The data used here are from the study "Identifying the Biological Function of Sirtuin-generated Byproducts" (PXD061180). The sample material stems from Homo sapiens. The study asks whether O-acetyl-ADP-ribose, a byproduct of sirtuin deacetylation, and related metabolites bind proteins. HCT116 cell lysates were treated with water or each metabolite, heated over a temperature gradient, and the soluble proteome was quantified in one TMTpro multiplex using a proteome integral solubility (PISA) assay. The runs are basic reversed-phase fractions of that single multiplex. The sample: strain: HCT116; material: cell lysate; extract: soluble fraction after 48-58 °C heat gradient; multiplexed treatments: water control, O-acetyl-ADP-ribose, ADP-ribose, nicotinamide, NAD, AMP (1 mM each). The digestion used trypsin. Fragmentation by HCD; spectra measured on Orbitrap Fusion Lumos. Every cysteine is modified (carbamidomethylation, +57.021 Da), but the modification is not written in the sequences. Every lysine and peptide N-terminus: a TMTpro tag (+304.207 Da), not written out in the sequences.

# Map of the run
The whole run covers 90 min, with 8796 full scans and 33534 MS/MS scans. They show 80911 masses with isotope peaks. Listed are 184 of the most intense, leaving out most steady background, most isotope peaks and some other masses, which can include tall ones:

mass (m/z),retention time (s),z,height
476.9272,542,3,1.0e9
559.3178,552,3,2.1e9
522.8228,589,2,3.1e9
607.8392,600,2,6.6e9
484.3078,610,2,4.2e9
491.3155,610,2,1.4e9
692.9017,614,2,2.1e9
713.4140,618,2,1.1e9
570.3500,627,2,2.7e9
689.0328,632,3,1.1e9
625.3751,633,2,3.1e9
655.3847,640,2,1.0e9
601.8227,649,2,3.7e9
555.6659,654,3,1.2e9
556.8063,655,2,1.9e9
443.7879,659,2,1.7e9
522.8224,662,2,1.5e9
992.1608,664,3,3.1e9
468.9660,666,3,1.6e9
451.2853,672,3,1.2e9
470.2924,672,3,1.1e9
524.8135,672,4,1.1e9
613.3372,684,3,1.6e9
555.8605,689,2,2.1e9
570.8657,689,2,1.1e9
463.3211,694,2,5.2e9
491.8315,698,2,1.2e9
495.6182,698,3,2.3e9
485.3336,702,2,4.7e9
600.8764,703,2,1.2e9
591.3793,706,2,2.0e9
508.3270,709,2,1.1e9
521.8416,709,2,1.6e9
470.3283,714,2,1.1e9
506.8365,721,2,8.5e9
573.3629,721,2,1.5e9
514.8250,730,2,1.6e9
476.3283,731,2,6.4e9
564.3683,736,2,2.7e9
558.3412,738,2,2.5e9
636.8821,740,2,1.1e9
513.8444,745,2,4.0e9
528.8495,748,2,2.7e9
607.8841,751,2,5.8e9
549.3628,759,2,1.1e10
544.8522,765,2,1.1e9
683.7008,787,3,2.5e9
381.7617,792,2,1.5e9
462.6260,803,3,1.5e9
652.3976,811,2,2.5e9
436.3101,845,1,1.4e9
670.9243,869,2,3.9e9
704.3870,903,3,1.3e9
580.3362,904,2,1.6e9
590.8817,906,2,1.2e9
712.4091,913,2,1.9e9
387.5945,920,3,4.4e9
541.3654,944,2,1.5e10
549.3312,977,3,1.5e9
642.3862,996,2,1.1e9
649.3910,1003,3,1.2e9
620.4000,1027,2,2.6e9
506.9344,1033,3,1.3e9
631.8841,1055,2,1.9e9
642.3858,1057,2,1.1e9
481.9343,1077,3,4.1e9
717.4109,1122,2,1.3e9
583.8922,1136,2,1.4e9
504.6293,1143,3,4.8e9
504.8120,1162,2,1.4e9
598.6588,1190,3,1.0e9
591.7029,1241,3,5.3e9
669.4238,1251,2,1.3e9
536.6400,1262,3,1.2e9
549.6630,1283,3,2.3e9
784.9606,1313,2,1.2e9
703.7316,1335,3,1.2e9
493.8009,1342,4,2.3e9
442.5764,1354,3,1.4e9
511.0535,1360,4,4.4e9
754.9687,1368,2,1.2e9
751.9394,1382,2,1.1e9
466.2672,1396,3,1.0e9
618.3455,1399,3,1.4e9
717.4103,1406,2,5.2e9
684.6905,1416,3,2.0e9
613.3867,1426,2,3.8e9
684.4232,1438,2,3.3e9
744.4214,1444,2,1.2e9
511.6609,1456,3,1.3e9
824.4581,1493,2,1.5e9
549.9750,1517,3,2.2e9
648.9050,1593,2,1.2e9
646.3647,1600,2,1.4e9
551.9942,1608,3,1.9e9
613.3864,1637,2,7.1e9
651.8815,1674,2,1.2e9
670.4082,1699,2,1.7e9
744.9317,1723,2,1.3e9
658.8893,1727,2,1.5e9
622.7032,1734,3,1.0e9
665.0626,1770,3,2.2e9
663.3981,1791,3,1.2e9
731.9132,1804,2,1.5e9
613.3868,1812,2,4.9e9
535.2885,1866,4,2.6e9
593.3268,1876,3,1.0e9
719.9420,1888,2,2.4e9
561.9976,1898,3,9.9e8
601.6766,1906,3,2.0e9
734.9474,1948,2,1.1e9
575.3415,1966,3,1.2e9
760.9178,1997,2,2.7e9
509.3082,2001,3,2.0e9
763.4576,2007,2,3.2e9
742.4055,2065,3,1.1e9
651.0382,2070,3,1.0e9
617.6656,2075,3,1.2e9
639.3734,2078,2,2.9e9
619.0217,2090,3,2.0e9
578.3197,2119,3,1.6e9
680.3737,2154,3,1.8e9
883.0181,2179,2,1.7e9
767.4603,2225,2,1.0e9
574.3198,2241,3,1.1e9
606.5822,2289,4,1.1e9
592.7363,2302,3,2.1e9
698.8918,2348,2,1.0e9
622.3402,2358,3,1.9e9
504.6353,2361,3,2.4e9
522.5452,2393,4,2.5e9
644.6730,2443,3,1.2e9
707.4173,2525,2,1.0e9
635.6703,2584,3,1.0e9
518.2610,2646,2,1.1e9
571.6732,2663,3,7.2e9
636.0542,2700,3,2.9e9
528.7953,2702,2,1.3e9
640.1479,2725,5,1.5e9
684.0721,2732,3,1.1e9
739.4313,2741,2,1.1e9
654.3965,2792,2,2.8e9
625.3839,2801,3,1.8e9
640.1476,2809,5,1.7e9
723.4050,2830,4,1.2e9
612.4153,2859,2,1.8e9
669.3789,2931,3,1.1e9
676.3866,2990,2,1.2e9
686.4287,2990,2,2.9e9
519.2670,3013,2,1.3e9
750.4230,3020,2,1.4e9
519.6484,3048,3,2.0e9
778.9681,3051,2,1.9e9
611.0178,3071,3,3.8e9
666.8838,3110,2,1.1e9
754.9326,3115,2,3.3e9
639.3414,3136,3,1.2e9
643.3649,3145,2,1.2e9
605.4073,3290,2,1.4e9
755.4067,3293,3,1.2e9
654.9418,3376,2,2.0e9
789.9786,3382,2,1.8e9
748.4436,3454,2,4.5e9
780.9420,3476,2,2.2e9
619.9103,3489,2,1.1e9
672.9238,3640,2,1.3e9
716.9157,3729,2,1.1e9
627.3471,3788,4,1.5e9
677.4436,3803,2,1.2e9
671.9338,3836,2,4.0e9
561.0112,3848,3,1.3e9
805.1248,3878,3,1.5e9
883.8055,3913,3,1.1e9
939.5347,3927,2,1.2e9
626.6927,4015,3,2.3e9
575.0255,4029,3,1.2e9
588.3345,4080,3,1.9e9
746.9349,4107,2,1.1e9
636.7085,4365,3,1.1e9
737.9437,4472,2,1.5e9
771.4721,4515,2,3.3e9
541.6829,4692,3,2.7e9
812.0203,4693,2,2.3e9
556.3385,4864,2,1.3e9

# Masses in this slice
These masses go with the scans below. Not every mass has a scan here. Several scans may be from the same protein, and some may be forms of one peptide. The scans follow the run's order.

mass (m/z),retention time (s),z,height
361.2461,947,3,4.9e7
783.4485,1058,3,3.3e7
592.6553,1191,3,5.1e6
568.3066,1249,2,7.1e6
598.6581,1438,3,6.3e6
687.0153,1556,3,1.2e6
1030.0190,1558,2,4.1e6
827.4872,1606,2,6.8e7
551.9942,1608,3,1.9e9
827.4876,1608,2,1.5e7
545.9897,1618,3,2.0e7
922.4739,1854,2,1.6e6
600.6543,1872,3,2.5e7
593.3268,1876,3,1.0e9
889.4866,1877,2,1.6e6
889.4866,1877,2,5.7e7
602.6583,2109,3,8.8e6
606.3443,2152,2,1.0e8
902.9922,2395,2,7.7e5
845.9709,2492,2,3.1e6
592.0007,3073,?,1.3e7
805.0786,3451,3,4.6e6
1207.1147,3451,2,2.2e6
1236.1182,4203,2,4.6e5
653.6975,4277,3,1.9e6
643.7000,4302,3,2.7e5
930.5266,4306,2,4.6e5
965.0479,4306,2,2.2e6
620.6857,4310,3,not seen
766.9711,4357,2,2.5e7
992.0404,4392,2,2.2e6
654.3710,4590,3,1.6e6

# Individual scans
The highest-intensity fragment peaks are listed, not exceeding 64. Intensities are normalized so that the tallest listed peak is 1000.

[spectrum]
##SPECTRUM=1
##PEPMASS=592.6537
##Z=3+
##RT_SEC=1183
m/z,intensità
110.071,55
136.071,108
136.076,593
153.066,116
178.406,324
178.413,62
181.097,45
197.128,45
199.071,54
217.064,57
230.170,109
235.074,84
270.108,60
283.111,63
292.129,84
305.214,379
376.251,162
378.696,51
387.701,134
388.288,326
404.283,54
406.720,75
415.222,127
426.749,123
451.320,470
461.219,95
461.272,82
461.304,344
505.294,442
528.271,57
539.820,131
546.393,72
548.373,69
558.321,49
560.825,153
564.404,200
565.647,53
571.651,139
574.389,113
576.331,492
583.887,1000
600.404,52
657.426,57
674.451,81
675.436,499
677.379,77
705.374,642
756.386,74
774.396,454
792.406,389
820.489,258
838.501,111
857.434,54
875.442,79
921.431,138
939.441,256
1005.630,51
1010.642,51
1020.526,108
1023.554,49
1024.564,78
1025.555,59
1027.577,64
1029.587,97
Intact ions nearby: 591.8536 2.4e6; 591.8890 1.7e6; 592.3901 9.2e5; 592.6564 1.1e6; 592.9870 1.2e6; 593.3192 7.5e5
Explained peaks: no assignments
Assignment: unknown

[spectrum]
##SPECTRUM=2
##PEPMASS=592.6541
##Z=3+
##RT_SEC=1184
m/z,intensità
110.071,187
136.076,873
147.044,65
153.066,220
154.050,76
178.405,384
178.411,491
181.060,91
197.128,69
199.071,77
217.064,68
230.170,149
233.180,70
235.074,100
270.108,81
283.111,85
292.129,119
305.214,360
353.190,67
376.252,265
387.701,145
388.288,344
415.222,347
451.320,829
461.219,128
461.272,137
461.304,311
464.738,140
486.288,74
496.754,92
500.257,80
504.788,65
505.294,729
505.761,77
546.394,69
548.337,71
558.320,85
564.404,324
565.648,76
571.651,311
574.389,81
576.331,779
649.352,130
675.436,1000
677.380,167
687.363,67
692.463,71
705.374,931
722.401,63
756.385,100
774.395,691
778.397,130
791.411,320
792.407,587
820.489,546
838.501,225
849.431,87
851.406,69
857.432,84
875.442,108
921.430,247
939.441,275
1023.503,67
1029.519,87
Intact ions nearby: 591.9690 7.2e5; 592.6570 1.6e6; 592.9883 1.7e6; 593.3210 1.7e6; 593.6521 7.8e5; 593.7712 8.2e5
Explained peaks: no assignments
Assignment: no reliable match

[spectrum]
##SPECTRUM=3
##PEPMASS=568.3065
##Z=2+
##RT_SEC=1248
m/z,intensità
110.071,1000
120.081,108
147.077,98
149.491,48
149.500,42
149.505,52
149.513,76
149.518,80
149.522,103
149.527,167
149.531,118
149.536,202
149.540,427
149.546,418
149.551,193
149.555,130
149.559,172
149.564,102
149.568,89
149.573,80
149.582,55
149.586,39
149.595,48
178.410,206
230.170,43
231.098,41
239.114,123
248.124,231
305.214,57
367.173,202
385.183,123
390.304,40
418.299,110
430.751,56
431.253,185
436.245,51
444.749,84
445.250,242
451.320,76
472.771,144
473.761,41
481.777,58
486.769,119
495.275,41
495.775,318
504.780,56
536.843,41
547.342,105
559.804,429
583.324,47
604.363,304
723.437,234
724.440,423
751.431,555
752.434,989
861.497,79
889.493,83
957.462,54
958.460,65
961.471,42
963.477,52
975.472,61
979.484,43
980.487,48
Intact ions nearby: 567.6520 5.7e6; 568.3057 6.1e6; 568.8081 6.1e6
Explained peaks: y1 +Q 147.077, y2 +T 248.124, y3 +H 385.183, b1 +L 418.299, b2 +E 547.342, b3 +G 604.363, b4 +F 751.431, b5^2 +H 444.749, b6^2 +T 495.275, y2-NH3 231.098, y3-H2O 367.173, a1 390.304, a4 723.437, imm. H 110.071, imm. F 120.081, whole tag 305.214
Assignment: LEGFHTQ (confidence 0.98)
Protein: Proteasome activator complex subunit 1 (PSME1, Q06323)

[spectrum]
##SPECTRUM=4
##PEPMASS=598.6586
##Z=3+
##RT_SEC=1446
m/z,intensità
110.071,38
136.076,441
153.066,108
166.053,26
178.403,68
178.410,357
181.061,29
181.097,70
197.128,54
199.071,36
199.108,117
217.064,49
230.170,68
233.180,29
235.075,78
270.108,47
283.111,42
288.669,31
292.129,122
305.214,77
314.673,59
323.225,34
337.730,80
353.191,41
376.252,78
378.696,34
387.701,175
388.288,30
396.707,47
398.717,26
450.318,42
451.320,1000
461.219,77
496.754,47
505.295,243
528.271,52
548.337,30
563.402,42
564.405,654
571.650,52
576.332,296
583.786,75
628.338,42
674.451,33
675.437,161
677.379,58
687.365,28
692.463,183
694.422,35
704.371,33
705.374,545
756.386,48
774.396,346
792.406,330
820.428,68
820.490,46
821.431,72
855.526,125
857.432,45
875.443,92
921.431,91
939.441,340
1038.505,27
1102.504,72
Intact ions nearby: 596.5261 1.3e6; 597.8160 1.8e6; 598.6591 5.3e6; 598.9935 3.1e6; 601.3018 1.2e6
Explained peaks: y1 +K 451.320, y2 +I 564.405, y3 +Q 692.463, y4 +Y 855.526, b1 +A 376.252, b2 +E 505.295, b3 +A 576.332, b4 +E 705.374, b5 +S 792.406, b6 +M(+15.99) 939.441, b7 +Y 1102.504, y3-H2O 674.451, y3-NH3 675.437, b4-H2O 687.365, b5-H2O 774.396, b6-CH4SO 875.443, b6-H2O 921.431, b7-CH4SO 1038.505, a3 548.337, a4 677.379, int. SM(+15.99)-H2O 217.064, int. SM(+15.99) 235.075, int. YQ 292.129, imm. Y 136.076, whole tag 305.214
Assignment: AEAESM(+15.99)YQIK (confidence 0.99)
Protein: Keratin, type II cytoskeletal 8 (KRT8, P05787) (or a close relative)

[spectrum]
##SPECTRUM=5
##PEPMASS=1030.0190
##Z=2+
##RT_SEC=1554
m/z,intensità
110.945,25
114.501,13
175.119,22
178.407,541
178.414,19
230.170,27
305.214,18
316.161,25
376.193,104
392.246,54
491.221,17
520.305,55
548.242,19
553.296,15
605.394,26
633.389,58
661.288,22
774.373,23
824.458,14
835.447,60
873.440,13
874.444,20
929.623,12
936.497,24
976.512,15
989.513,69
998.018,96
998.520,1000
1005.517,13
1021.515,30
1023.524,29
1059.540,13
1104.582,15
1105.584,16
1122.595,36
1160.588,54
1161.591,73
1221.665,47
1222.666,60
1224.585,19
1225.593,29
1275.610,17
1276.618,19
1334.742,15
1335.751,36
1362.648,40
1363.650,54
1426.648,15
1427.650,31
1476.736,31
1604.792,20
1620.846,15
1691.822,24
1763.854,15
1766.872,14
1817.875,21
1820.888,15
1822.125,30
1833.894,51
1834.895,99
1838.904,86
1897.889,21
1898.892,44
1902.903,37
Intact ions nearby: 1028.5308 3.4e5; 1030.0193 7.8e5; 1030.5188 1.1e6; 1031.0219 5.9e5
Explained peaks: y1 +R 175.119, y3 +NS 376.193, y4 +D 491.221, y11 1224.585, y13 +SD 1426.648, b1 +S 392.246, b2 +Q 520.305, b3 +I 633.389, b5 +SD 835.447, b6 +T 936.497, b7 +S 1023.524, b8 +V 1122.595, b9 +V 1221.665, b10 +L 1334.742, y6-CH4SO 661.288, y7-CH4SO 774.373, y8-CH4SO 873.440, y10-CH4SO 1059.540, y11-CH4SO 1160.588, y12-CH4SO 1275.610, y13-CH4SO 1362.648, b7-H2O 1005.517, b8-H2O 1104.582, a3 605.394, precursor-CH4SO^2 998.018, whole tag 305.214, b8-H2O isotope 1105.584, y11-CH4SO isotope 1161.591, b9 isotope 1222.666, y12-CH4SO isotope 1276.618, y13-CH4SO isotope 1363.650
Assignment: SQISDTSVVLSM(+15.99)DNSR (confidence 0.99)
Protein: Keratin, type II cytoskeletal 8 (KRT8, P05787) (or a close relative)

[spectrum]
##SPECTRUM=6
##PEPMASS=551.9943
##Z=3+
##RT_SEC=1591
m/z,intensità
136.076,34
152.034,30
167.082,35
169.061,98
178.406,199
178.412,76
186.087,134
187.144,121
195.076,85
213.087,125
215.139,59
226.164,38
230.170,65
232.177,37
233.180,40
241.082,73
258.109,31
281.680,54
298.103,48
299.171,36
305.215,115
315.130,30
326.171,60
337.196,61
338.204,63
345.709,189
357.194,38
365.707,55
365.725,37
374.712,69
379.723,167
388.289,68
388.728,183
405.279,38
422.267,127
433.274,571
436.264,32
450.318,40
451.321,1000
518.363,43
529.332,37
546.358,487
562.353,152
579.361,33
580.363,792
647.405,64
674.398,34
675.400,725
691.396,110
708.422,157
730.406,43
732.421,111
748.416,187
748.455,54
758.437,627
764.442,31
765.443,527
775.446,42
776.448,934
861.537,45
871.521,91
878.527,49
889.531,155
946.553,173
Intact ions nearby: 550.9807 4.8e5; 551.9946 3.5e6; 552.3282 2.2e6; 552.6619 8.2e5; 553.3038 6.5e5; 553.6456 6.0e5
Explained peaks: y1 +K 451.321, y1^2 226.164, y2 +E 580.363, y3 +Q 708.422, y4 +G 765.443, y5 +L 878.527, b1 +Q 433.274, b2 +L 546.358, b3 +E 675.400, b4 +T 776.448, b5 +L 889.531, b6 +G 946.553, y2-H2O 562.353, y2-H2O^2 281.680, y3-NH3 691.396, y3-H2O^2 345.709, y4-NH3 748.416, y4-NH3^2 374.712, b2-NH3 529.332, b4-H2O 758.437, b5-H2O 871.521, a1 405.279, a2 518.363, a3 647.405, a4 748.455, a5 861.537, int. GQ 186.087, int. TL-CO 187.144, int. TL 215.139, int. QE 258.109, int. LGQ 299.171, int. GQE 315.130, whole tag 305.215
Assignment: QLETLGQEK (confidence 0.99)
Protein: Keratin, type II cytoskeletal 8 (KRT8, P05787) (or a close relative)

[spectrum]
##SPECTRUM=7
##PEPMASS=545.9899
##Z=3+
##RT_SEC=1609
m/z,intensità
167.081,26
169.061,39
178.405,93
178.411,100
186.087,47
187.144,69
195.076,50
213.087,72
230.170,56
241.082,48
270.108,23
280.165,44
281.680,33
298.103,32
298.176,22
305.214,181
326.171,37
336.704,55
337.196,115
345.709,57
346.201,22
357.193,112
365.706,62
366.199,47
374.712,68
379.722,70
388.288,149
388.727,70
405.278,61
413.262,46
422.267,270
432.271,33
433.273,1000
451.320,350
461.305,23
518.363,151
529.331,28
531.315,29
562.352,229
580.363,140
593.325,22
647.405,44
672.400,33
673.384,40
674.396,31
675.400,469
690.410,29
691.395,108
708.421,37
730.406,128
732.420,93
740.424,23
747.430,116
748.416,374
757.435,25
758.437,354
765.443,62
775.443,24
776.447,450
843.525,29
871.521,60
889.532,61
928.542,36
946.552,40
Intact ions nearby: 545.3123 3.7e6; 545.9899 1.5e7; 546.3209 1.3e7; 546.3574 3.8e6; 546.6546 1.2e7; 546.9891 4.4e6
Relative to scan 6, the neutral mass is about 18.01 Da lighter. Shared peaks include scan 6's b1, b3, b4, b5, b6 and y1. Shifted by that mass: scan 6's y2 to 562.352, y3 to 690.410, y4 to 747.430.
Explained peaks: y1 +K 451.320, y2 +E(-18.01) 562.352, y2^2 281.680, y3 +Q 690.410, y3^2 345.709, y4 +G 747.430, b1 +Q 433.273, b3 +LE 675.400, b4 +T 776.447, b5 +L 889.532, b6 +G 946.552, y3-H2O 672.400, y3-NH3 673.384, y3-H2O^2 336.704, y3-NH3^2 337.196, y4-NH3 730.406, y4-NH3^2 365.706, b2-NH3 529.331, b4-H2O 758.437, b5-H2O 871.521, b6-H2O 928.542, a1 405.278, a2 518.363, a3 647.405, int. GQ 186.087, whole tag 305.214
Assignment: QLETLGQE(-18.01)K (confidence 0.50); QLET(-18.01)LGQEK (confidence 0.10); something else (confidence 0.40)
Protein: Keratin, type II cytoskeletal 8 (KRT8, P05787) (or a close relative), if the peptide is right

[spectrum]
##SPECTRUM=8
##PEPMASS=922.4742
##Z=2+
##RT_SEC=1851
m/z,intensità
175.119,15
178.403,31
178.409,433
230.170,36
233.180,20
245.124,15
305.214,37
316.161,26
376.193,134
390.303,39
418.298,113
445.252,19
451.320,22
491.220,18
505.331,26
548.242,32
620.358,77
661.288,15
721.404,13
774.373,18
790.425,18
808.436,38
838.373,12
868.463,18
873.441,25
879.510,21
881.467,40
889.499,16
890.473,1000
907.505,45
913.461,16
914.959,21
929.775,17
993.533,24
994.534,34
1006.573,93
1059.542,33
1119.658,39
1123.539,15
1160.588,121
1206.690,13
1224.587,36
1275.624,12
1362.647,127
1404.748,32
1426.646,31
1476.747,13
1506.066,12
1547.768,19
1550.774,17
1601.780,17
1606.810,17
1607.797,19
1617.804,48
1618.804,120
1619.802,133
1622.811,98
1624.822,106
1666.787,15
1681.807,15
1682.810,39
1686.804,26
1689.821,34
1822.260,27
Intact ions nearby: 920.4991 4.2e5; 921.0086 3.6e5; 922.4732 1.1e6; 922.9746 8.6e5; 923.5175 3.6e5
Against scan 5, this peptide measures about 215.09 Da lighter. The peaks in common include scan 5's y1, y3, y4, y11 and y13. Moved by the same mass: scan 5's b3 to 418.298 (b1 here), b5 to 620.358 (b3 here), b6 to 721.404 (b4 here), b7 to 808.436 (b5 here), b8 to 907.505 (b6 here).
Explained peaks: y1 +R 175.119, y3 +NS 376.193, y4 +D 491.220, y7 +LSM(+15.99) 838.373, y10 +SVV 1123.539, y11 +T 1224.587, y13 +SD 1426.646, b1 +I 418.298, b2 +S 505.331, b3 +D 620.358, b4 +T 721.404, b5 +S 808.436, b6 +V 907.505, b7 +V 1006.573, b8 +L 1119.658, b9 +S 1206.690, y2-NH3 245.124, y6-CH4SO 661.288, y7-CH4SO 774.373, y8-CH4SO 873.441, y10-CH4SO 1059.542, y11-CH4SO 1160.588, y12-CH4SO 1275.624, y13-CH4SO 1362.647, b5-H2O 790.425, b6-H2O 889.499, b11-CH4SO 1404.748, a1 390.303, a6 879.510, precursor-CH4SO^2 890.473, precursor-H2O^2 913.461, whole tag 305.214
Assignment: ISDTSVVLSM(+15.99)DNSR (confidence 0.99)
Protein: Keratin, type II cytoskeletal 8 (KRT8, P05787) (or a close relative)

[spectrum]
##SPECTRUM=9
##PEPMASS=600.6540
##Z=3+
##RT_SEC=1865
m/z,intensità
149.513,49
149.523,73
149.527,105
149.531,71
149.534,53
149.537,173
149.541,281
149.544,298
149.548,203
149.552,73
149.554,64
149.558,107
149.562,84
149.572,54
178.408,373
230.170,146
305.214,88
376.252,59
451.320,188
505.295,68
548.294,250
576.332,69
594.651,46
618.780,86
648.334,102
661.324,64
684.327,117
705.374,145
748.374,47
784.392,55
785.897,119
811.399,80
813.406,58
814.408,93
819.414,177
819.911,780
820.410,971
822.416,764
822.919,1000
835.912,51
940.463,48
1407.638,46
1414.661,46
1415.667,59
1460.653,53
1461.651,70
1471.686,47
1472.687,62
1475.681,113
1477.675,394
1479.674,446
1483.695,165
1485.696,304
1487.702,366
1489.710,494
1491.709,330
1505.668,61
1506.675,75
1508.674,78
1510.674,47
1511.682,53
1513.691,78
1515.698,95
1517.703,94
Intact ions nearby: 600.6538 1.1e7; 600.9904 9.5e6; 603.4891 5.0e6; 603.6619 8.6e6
Explained peaks: no assignments
Assignment: unknown

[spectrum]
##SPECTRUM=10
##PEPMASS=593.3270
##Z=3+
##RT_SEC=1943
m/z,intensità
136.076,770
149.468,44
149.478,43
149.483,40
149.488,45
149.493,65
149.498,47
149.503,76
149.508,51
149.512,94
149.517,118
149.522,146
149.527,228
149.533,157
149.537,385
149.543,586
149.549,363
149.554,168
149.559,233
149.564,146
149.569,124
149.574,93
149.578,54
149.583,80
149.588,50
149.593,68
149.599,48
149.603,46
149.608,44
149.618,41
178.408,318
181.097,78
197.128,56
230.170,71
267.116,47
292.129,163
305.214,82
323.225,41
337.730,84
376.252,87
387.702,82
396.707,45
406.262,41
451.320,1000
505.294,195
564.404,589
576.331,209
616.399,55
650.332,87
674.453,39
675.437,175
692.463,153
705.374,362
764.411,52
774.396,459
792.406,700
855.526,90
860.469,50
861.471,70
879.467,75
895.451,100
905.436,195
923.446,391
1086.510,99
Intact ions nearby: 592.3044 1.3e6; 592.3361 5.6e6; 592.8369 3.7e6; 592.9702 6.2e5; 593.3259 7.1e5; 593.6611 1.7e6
Compared with scan 4, the neutral mass is about 15.99 Da lighter. Shared peaks include that scan's b2, b3, b4, b5, y1, y2, y3 and y4. Shifted by that mass: that scan's b6 to 923.446, b7 to 1086.510.
Explained peaks: y1 +K 451.320, y2 +I 564.404, y3 +Q 692.463, y4 +Y 855.526, b1 +A 376.252, b2 +E 505.294, b3 +A 576.331, b4 +E 705.374, b5 +S 792.406, b6 +M 923.446, b7 +Y 1086.510, y3-H2O 674.453, y3-NH3 675.437, b5-H2O 774.396, b6-H2O 905.436, a5 764.411, a6 895.451, int. YQ 292.129, imm. Y 136.076, whole tag 305.214
Assignment: AEAESMYQIK (confidence 0.99)
Protein: Keratin, type II cytoskeletal 8 (KRT8, P05787) (or a close relative)

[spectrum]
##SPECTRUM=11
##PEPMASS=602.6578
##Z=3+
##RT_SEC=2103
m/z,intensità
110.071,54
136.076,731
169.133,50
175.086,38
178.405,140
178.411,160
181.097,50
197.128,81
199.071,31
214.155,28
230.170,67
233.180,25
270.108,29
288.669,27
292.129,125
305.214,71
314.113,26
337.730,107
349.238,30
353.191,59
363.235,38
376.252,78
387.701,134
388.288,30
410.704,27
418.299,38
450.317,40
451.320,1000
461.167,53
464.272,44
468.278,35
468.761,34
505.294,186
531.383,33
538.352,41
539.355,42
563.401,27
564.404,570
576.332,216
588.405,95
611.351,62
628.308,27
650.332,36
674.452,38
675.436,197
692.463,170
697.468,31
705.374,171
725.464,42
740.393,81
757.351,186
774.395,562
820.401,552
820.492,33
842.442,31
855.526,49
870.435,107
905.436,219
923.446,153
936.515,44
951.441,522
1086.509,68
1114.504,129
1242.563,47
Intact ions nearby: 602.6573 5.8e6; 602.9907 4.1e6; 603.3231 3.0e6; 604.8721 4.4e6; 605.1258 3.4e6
Relative to scan 10, this peptide measures about 27.99 Da heavier. Recurring here: that scan's b1, b2, b3, b4, y1, y2, y3 and y4. Moved by the same mass: scan 10's b5 to 820.401, b6 to 951.441, b7 to 1114.504.
Explained peaks: y1 +K 451.320, y2 +I 564.404, y3 +Q 692.463, y4 +Y 855.526, b1 +A 376.252, b2 +E 505.294, b3 +A 576.332, b4 +E 705.374, b5 +S(+27.99) 820.401, b6 +M 951.441, b7 +Y 1114.504, b8 +Q 1242.563, y3-H2O 674.452, y3-NH3 675.436, a6 923.446, a7 1086.509, int. YQ 292.129, imm. Y 136.076, whole tag 305.214
Assignment: AEAES(+27.99)MYQIK (confidence 0.90)
Protein: Keratin, type II cytoskeletal 8 (KRT8, P05787) (or a close relative)

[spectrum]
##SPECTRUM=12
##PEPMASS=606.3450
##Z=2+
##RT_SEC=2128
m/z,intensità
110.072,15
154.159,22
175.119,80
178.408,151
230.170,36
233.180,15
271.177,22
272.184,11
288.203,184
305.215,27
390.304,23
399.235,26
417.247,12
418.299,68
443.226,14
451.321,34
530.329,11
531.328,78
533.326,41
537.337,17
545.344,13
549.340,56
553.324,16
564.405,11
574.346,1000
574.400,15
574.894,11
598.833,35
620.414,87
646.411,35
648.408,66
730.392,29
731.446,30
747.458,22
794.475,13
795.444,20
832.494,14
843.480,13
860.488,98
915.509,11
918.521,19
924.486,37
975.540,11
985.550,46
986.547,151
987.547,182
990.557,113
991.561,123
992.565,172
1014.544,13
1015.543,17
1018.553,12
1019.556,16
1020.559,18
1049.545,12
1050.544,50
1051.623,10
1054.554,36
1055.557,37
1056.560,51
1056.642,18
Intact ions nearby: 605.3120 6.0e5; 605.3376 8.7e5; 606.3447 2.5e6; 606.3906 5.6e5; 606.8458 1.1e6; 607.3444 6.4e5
Explained peaks: y1 +R 175.119, y2 +I 288.203, y3 +E 417.247, b1 +L 418.299, b2 +M 549.340, b3 +V 648.408, b4 +M(+15.99) 795.444, b5 +E 924.486, y2-NH3 271.177, y3-H2O 399.235, y6-CH4SO 730.392, b2-H2O 531.328, b4-CH4SO 731.446, b5-CH4SO 860.488, b6-H2O 1019.556, a1 390.304, a3 620.414, precursor-CH4SO^2 574.346, whole tag 305.215, b6-H2O isotope 1020.559
Assignment: LMVM(+15.99)EIR (confidence 0.99)
Protein: Proteasome activator complex subunit 1 (PSME1, Q06323)

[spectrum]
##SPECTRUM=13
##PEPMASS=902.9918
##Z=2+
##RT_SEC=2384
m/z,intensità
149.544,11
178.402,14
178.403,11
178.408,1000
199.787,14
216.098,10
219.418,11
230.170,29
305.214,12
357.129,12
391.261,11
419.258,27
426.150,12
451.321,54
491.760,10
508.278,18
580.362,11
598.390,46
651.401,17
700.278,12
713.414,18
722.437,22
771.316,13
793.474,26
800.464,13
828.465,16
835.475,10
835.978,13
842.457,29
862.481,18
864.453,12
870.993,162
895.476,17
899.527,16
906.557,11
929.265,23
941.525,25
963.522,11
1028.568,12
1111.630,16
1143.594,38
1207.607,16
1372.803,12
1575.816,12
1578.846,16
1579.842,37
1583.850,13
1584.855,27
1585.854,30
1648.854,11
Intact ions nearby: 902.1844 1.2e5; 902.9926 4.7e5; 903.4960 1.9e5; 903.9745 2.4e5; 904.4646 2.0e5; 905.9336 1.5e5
Explained peaks: y1 +K 451.321, y2 +F 598.390, y3 +D 713.414, y4 +E 842.457, y5 +V 941.525, y7 +GL 1111.630, b1 +N 419.258, b5 864.453, b6 +V 963.522, b8 +ED 1207.607, b6-CH4SO 899.527, b7-CH4SO 1028.568, b8-CH4SO 1143.594, a1 391.261, precursor-CH4SO^2 870.993, whole tag 305.214
Assignment: NM(+15.99)QGLVEDFK (confidence 0.90)
Protein: Keratin, type II cytoskeletal 8 (KRT8, P05787) (or a close relative)

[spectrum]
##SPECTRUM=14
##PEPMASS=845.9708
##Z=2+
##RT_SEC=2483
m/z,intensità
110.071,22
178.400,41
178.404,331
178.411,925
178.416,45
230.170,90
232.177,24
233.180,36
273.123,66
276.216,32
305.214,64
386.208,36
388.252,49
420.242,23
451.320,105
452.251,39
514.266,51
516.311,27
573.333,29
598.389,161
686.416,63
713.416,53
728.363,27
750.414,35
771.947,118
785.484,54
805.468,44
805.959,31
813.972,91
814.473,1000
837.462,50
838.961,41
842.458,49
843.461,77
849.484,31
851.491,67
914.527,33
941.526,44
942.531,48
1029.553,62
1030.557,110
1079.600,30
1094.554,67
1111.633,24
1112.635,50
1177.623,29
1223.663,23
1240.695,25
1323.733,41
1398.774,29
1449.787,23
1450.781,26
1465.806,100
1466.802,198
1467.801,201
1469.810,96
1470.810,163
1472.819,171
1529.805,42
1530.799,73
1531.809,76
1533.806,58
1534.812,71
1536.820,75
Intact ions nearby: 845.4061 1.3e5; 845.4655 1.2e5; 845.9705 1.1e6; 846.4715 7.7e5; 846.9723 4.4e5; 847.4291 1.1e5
Compared with scan 13, this peptide measures about 114.04 Da lighter. Shared peaks include that scan's y1, y2, y3, y4, y5 and y7. Shifted by that mass: scan 13's b5 to 750.414 (b4 here), b6 to 849.484 (b5 here).
Explained peaks: y1 +K 451.320, y2 +F 598.389, y3 +D 713.416, y4 +E 842.458, y5 +V 941.526, y7 +GL 1111.633, b1 +M(+15.99) 452.251, b4 +QGL 750.414, b5 +V 849.484, b2-CH4SO 516.311, b3-CH4SO 573.333, b4-CH4SO 686.416, b5-CH4SO 785.484, b6-CH4SO 914.527, b7-CH4SO 1029.553, precursor-CH4SO^2 813.972, precursor-NH3^2 837.462, whole tag 305.214, y5 isotope 942.531
Assignment: M(+15.99)QGLVEDFK (confidence 0.90)
Protein: Keratin, type II cytoskeletal 8 (KRT8, P05787) (or a close relative)

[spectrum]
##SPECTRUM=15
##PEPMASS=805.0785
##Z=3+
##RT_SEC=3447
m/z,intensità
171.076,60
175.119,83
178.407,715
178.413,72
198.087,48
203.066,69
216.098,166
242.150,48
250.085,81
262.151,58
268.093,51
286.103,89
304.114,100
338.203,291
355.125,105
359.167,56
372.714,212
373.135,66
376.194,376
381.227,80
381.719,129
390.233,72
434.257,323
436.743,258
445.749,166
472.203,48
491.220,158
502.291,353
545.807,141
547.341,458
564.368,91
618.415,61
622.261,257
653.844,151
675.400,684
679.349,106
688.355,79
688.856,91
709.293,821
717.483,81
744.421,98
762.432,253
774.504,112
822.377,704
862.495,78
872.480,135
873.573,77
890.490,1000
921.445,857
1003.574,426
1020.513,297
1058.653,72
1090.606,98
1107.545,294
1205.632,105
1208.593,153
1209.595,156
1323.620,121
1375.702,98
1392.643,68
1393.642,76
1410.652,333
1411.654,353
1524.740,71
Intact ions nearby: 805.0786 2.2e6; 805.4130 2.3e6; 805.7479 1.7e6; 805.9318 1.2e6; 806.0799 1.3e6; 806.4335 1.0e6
Relative to scan 5, this peptide measures about 354.19 Da heavier. Recurring here: scan 5's y1, y3 and y4.
Explained peaks: y1 +R 175.119, y2 +S 262.151, y3 +N 376.194, y4 +D 491.220, y5 +M 622.261, y6 +S 709.293, y7 +L 822.377, y8 +V 921.445, y9 +V 1020.513, y10 +S 1107.545, y11 +T 1208.593, y12 +D 1323.620, y13 +S 1410.652, b1 +E 434.257, b2 +L 547.341, b3 +Q 675.400, b4 +S 762.432, b5 +Q 890.490, b6 +I 1003.574, b7 +S 1090.606, b8 +D 1205.632, y3-NH3 359.167, y13-H2O 1392.643, b4-H2O 744.421, b5-H2O 872.480, b10-H2O 1375.702, a5 862.495, int. QS-H2O 198.087, int. SD 203.066, int. QS 216.098, int. LQ 242.150, int. SDT-H2O 286.103, int. SDT 304.114, y11 isotope 1209.595, y13-H2O isotope 1393.642, y13 isotope 1411.654
Assignment: ELQSQISDTSVVLSMDNSR (confidence 0.99)
Protein: Keratin, type II cytoskeletal 8 (KRT8, P05787) (or a close relative)

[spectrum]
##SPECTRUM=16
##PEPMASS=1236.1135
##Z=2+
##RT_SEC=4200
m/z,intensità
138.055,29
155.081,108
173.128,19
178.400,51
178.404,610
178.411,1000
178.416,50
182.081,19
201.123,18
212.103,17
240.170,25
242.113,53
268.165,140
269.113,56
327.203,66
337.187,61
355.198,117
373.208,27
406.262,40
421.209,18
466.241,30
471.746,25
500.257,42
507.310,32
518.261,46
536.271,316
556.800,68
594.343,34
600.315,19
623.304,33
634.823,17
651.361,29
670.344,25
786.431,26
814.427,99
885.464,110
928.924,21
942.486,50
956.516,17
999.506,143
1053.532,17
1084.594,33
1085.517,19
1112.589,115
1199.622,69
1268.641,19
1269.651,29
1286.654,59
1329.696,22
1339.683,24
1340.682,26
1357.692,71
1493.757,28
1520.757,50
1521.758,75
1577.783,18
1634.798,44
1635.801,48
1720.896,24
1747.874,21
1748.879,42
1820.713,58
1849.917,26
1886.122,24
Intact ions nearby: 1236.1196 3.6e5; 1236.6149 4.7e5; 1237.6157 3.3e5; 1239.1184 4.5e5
Explained peaks: y1 +Y 182.081, y2 +S 269.113, y5 +PGL 536.271, y6 +S 623.304, b1 +T 406.262, b2 +T 507.310, b3 +S 594.343, b4 +G 651.361, b5 +Y 814.427, b6 +A 885.464, b7 +G 942.486, b8 +G 999.506, b9 +L 1112.589, b10 +S 1199.622, b11 +S 1286.654, b12 +A 1357.692, b13 +Y 1520.757, b14 +G 1577.783, b15 +G 1634.798, b16 +L 1747.874, y4-H2O 421.209, y5-H2O 518.261, b11-H2O 1268.641, b12-H2O 1339.683, a5 786.431, a9 1084.594, a12 1329.696, int. SPG 242.113, int. PGL 268.165, int. SPGL 355.198, b11-H2O isotope 1269.651, b12-H2O isotope 1340.682, b13 isotope 1521.758, b15 isotope 1635.801, b16 isotope 1748.879
Assignment: TTSGYAGGLSSAYGGLTSPGLSY (confidence 0.99)
Protein: Keratin, type II cytoskeletal 8 (KRT8, P05787) (or a close relative)

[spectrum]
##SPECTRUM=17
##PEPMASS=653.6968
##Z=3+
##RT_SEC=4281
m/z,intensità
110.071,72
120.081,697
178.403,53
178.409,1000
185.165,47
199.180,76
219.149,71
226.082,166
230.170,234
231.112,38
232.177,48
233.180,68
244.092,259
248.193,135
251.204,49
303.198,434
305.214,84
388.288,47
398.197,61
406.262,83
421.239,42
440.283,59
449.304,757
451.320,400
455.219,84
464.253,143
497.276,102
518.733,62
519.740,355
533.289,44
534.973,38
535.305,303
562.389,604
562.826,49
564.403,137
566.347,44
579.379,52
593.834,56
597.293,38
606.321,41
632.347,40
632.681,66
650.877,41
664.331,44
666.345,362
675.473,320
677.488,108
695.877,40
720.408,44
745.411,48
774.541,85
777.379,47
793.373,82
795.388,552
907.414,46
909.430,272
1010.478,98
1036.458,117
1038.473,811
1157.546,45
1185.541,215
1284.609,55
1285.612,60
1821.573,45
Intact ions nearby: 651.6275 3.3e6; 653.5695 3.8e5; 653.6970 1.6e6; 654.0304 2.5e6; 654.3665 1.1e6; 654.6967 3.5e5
Explained peaks: y1 +K 451.320, y2 +I 564.403, y3 +L 677.488, b1 +T 406.262, b2 +E 535.305, b4 +M(+15.99)E(-18.01) 793.373, b5 +N 907.414, b6 +E 1036.458, b3-H2O 664.331, imm. F 120.081, whole tag 305.214
Assignment: TEM(+15.99)E(-18.01)NEFVLIK (confidence 0.80); TE(-18.01)M(+15.99)ENEFVLIK (confidence 0.05)
Protein: Keratin, type II cytoskeletal 8 (KRT8, P05787) (or a close relative)

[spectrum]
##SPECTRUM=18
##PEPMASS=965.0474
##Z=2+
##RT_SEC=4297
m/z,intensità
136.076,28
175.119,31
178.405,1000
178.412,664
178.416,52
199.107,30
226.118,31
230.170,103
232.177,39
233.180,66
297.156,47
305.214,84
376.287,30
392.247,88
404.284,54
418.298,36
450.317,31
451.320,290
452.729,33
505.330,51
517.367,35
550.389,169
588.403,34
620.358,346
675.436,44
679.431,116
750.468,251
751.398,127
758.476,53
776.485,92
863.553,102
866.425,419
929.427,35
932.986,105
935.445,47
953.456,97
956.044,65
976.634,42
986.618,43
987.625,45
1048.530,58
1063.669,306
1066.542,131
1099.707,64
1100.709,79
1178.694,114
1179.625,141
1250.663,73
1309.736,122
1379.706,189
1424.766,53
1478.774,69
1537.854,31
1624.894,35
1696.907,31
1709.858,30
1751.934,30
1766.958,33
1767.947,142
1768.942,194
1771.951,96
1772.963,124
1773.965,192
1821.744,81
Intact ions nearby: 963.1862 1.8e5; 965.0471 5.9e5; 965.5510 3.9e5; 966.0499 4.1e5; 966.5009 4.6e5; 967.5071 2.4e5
Explained peaks: y1 +K 451.320, y2 +V 550.389, y3 +E 679.431, y4 +A 750.468, y5 +I 863.553, y6 +I 976.634, y7 +S 1063.669, y8 +D 1178.694, y9 +M 1309.736, y10 +D 1424.766, y11 +L 1537.854, b1 +S 392.247, b2 +L 505.330, b3 +D 620.358, b4 +M 751.398, b5 +D 866.425, b6 +S 953.456, b7 +I 1066.542, b8 +I 1179.625, b9 +A 1250.663, b10 +E 1379.706, b11 +V 1478.774, b6-H2O 935.445, b7-H2O 1048.530, precursor-H2O^2 956.044, whole tag 305.214
Assignment: SLDMDSIIAEVK (confidence 0.99)
Protein: Keratin, type II cytoskeletal 8 (KRT8, P05787) (or a close relative)

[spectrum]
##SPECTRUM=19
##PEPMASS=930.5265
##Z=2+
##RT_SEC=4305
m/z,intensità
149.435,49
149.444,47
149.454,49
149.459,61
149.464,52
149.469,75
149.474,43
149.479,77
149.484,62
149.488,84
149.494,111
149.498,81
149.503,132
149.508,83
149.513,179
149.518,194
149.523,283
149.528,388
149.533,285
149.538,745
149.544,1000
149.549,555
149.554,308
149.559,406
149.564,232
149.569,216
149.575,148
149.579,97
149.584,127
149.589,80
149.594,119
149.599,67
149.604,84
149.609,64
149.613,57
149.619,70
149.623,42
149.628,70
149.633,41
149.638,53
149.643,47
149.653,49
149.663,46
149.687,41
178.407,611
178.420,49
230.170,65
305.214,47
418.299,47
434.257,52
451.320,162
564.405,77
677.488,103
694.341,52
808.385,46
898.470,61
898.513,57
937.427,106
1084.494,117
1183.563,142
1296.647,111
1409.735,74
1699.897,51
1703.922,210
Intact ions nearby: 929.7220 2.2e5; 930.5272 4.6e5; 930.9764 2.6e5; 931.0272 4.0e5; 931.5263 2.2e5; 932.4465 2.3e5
Explained peaks: y1 +K 451.320, y2 +I 564.405, y3 +L 677.488, b1 +E 434.257, b3 +ME 694.341, b4 +N 808.385, b5 +E 937.427, b6 +F 1084.494, b7 +V 1183.563, b8 +L 1296.647, b9 +I 1409.735, whole tag 305.214
Assignment: EMENEFVLIK (confidence 0.90)
Protein: Keratin, type II cytoskeletal 8 (KRT8, P05787) (or a close relative)

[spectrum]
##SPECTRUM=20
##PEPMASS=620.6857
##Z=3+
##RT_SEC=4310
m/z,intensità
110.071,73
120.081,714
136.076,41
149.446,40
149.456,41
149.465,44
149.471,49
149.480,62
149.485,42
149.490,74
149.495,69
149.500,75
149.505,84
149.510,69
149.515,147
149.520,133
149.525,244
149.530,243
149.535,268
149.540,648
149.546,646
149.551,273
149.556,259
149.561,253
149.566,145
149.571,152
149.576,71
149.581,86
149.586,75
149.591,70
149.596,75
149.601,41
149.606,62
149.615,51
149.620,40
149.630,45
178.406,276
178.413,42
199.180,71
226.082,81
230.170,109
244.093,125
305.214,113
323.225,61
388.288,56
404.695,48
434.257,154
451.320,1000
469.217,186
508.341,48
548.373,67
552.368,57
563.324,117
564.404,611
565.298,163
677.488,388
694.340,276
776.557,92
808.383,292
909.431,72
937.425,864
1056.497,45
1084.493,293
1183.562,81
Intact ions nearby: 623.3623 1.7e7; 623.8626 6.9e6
The same neutral mass as scan 19, at another charge and at about the same time. The peaks in common include scan 19's b3, b4, b5, b6, b7, y1, y2 and y3.
Explained peaks: y1 +K 451.320, y2 +I 564.404, y3 +L 677.488, y4 +V 776.557, b1 +E 434.257, b2 +M 565.298, b3 +E 694.340, b4 +N 808.383, b5 +E 937.425, b6 +F 1084.493, b7 +V 1183.562, a5 909.431, a6 1056.497, int. EN-H2O 226.082, int. EN 244.093, imm. F 120.081, whole tag 305.214
Assignment: EMENEFVLIK (confidence 0.99)
Protein: Keratin, type II cytoskeletal 8 (KRT8, P05787) (or a close relative)

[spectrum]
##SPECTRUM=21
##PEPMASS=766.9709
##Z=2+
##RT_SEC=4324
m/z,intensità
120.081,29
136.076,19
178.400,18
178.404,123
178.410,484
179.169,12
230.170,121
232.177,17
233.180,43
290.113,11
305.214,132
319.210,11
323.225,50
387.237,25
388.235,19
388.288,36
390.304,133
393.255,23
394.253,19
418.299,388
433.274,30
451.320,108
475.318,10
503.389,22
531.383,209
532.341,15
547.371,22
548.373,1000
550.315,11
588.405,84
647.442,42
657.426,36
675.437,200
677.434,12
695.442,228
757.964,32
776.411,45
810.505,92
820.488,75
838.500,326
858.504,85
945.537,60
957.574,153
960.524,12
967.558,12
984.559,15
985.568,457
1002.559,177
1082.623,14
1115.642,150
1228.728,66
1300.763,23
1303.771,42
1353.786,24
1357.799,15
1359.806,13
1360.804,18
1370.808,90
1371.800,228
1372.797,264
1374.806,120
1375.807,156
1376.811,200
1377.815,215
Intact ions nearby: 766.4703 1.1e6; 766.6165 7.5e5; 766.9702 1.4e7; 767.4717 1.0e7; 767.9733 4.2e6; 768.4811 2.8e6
Explained peaks: y1 +K 451.320, y2 +P 548.373, y3 +F 695.442, y4 +Y 858.504, y5 +S 945.537, y6 +G 1002.559, y7 +L 1115.642, b1 +L 418.299, b2 +L 531.383, b3 +G 588.405, b4 +S 675.437, b5 +Y 838.500, b6 +F 985.568, b7 +P 1082.623, y3-H2O 677.434, b4-H2O 657.426, b5-H2O 820.488, b6-H2O 967.558, a1 390.304, a2 503.389, a4 647.442, a5 810.505, a6 957.574, precursor-H2O^2 757.964, imm. F 120.081, imm. Y 136.076, whole tag 305.214
Assignment: LLGSYFPK (confidence 0.99)
Protein: Proteasome activator complex subunit 1 (PSME1, Q06323)

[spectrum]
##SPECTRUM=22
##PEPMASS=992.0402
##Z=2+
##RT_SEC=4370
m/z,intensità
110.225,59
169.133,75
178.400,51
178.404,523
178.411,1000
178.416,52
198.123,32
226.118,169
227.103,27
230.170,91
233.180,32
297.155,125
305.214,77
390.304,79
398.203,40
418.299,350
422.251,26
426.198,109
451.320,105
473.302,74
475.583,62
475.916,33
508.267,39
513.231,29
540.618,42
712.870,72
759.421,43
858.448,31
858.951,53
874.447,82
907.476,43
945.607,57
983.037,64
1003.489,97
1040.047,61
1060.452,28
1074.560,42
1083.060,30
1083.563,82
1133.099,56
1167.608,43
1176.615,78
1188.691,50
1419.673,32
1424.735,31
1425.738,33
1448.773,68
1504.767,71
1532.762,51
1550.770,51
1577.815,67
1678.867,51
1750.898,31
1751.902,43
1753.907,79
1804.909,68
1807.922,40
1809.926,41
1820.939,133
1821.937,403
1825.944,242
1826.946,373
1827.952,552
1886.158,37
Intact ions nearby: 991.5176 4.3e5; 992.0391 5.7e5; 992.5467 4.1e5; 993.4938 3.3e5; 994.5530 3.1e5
Explained peaks: y1 +K 451.320, y7 1188.691, y9 +ME 1448.773, y10 +E 1577.815, b6 1060.452, b9 +FVL 1419.673, b10 +I 1532.762, a10 1504.767, precursor-H2O^2 983.037, whole tag 305.214
Assignment: TEMENEFVLIK with a sodium ion in place of a proton (+21.982 Da); the site is not settled (confidence 0.40); something else (confidence 0.60)
Protein: Keratin, type II cytoskeletal 8 (KRT8, P05787) (or a close relative), if the peptide is right

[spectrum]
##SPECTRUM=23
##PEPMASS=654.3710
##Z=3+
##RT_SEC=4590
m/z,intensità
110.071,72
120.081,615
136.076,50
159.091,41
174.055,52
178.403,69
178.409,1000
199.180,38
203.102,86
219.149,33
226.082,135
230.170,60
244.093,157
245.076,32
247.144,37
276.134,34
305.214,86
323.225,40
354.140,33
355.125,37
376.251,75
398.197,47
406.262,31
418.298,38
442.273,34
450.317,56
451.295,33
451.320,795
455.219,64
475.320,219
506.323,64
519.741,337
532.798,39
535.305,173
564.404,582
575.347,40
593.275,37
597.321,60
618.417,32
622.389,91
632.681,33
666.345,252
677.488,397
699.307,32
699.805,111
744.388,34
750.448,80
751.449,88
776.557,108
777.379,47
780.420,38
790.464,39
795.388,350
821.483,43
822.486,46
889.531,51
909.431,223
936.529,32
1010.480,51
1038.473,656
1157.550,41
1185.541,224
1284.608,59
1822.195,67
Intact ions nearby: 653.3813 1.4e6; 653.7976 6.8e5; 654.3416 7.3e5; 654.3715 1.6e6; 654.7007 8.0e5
Compared with scan 19, the neutral mass is about 101.05 Da heavier. The peaks in common include scan 19's y1, y2 and y3. Moved by the same mass: scan 19's b1 to 535.305 (b2 here), b3 to 795.388 (b4 here), b4 to 909.431 (b5 here), b5 to 1038.473 (b6 here), b6 to 1185.541 (b7 here).
Explained peaks: y1 +K 451.320, y2 +I 564.404, y3 +L 677.488, y4 +V 776.557, b1 +T 406.262, b2 +E 535.305, b3 +M 666.345, b4 +E 795.388, b5 +N 909.431, b6 +E 1038.473, b7 +F 1185.541, b8 +V 1284.608, y7-NH3^2 575.347, b4-H2O 777.379, a6 1010.480, a7 1157.550, int. FV-CO 219.149, int. EN-H2O 226.082, int. EN 244.093, int. FV 247.144, imm. F 120.081, whole tag 305.214
Assignment: TEMENEFVLIK (confidence 0.99)
Protein: Keratin, type II cytoskeletal 8 (KRT8, P05787) (or a close relative)

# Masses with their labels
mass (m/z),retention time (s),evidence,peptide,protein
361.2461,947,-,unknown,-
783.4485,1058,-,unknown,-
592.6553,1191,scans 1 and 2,unknown,-
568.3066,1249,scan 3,LEGFHTQ,PSME1
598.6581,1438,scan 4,AEAESM(+15.99)YQIK,KRT8 (or a close relative)
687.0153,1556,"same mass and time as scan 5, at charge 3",SQISDTSVVLSM(+15.99)DNSR,KRT8 (or a close relative)
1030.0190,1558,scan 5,SQISDTSVVLSM(+15.99)DNSR,KRT8 (or a close relative)
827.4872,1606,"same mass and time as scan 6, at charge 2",QLETLGQEK,KRT8 (or a close relative)
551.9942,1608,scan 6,QLETLGQEK,KRT8 (or a close relative)
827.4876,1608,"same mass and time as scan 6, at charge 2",QLETLGQEK,KRT8 (or a close relative)
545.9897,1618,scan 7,QLETLGQE(-18.01)K (uncertain),"KRT8 (or a close relative), if the peptide is right"
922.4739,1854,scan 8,ISDTSVVLSM(+15.99)DNSR,KRT8 (or a close relative)
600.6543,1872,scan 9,unknown,-
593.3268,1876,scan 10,AEAESMYQIK,KRT8 (or a close relative)
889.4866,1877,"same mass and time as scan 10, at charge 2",AEAESMYQIK,KRT8 (or a close relative)
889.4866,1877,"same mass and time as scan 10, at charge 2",AEAESMYQIK,KRT8 (or a close relative)
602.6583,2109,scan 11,AEAES(+27.99)MYQIK,KRT8 (or a close relative)
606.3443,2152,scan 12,LMVM(+15.99)EIR,PSME1
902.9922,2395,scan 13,NM(+15.99)QGLVEDFK,KRT8 (or a close relative)
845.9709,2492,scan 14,M(+15.99)QGLVEDFK,KRT8 (or a close relative)
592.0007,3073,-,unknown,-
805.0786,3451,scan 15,ELQSQISDTSVVLSMDNSR,KRT8 (or a close relative)
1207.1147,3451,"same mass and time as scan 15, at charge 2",ELQSQISDTSVVLSMDNSR,KRT8 (or a close relative)
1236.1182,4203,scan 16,TTSGYAGGLSSAYGGLTSPGLSY,KRT8 (or a close relative)
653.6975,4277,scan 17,TEM(+15.99)E(-18.01)NEFVLIK (site uncertain),KRT8 (or a close relative)
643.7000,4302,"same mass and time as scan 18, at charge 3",SLDMDSIIAEVK,KRT8 (or a close relative)
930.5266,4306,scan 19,EMENEFVLIK,KRT8 (or a close relative)
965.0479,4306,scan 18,SLDMDSIIAEVK,KRT8 (or a close relative)
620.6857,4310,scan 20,EMENEFVLIK,KRT8 (or a close relative)
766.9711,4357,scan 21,LLGSYFPK,PSME1
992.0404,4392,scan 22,"TEMENEFVLIK, carrying a sodium ion in place of a proton (+21.982 Da) at an undetermined site (only a guess)","KRT8 (or a close relative), if the peptide is right"
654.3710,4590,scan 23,TEMENEFVLIK,KRT8 (or a close relative)

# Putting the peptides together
- Scans 3, 12 and 21: 3 peptides of Proteasome activator complex subunit 1 (PSME1, Q06323). These scans cover residues 28-35, 167-173 and 214-220 of its 249 residues.
- Scans 4, 5, 6, 8, 10, 11, 13, 14, 15, 16, 17, 18, 19, 20 and 23: 11 peptides of Keratin, type II cytoskeletal 8 (KRT8, P05787). These scans cover residues 150-158, 167-176, 187-197, 234-264, 276-285 and 415-437 of its 483 residues. 3 of the peptides could also come from a close relative. Scans 7 and 22 may belong here too.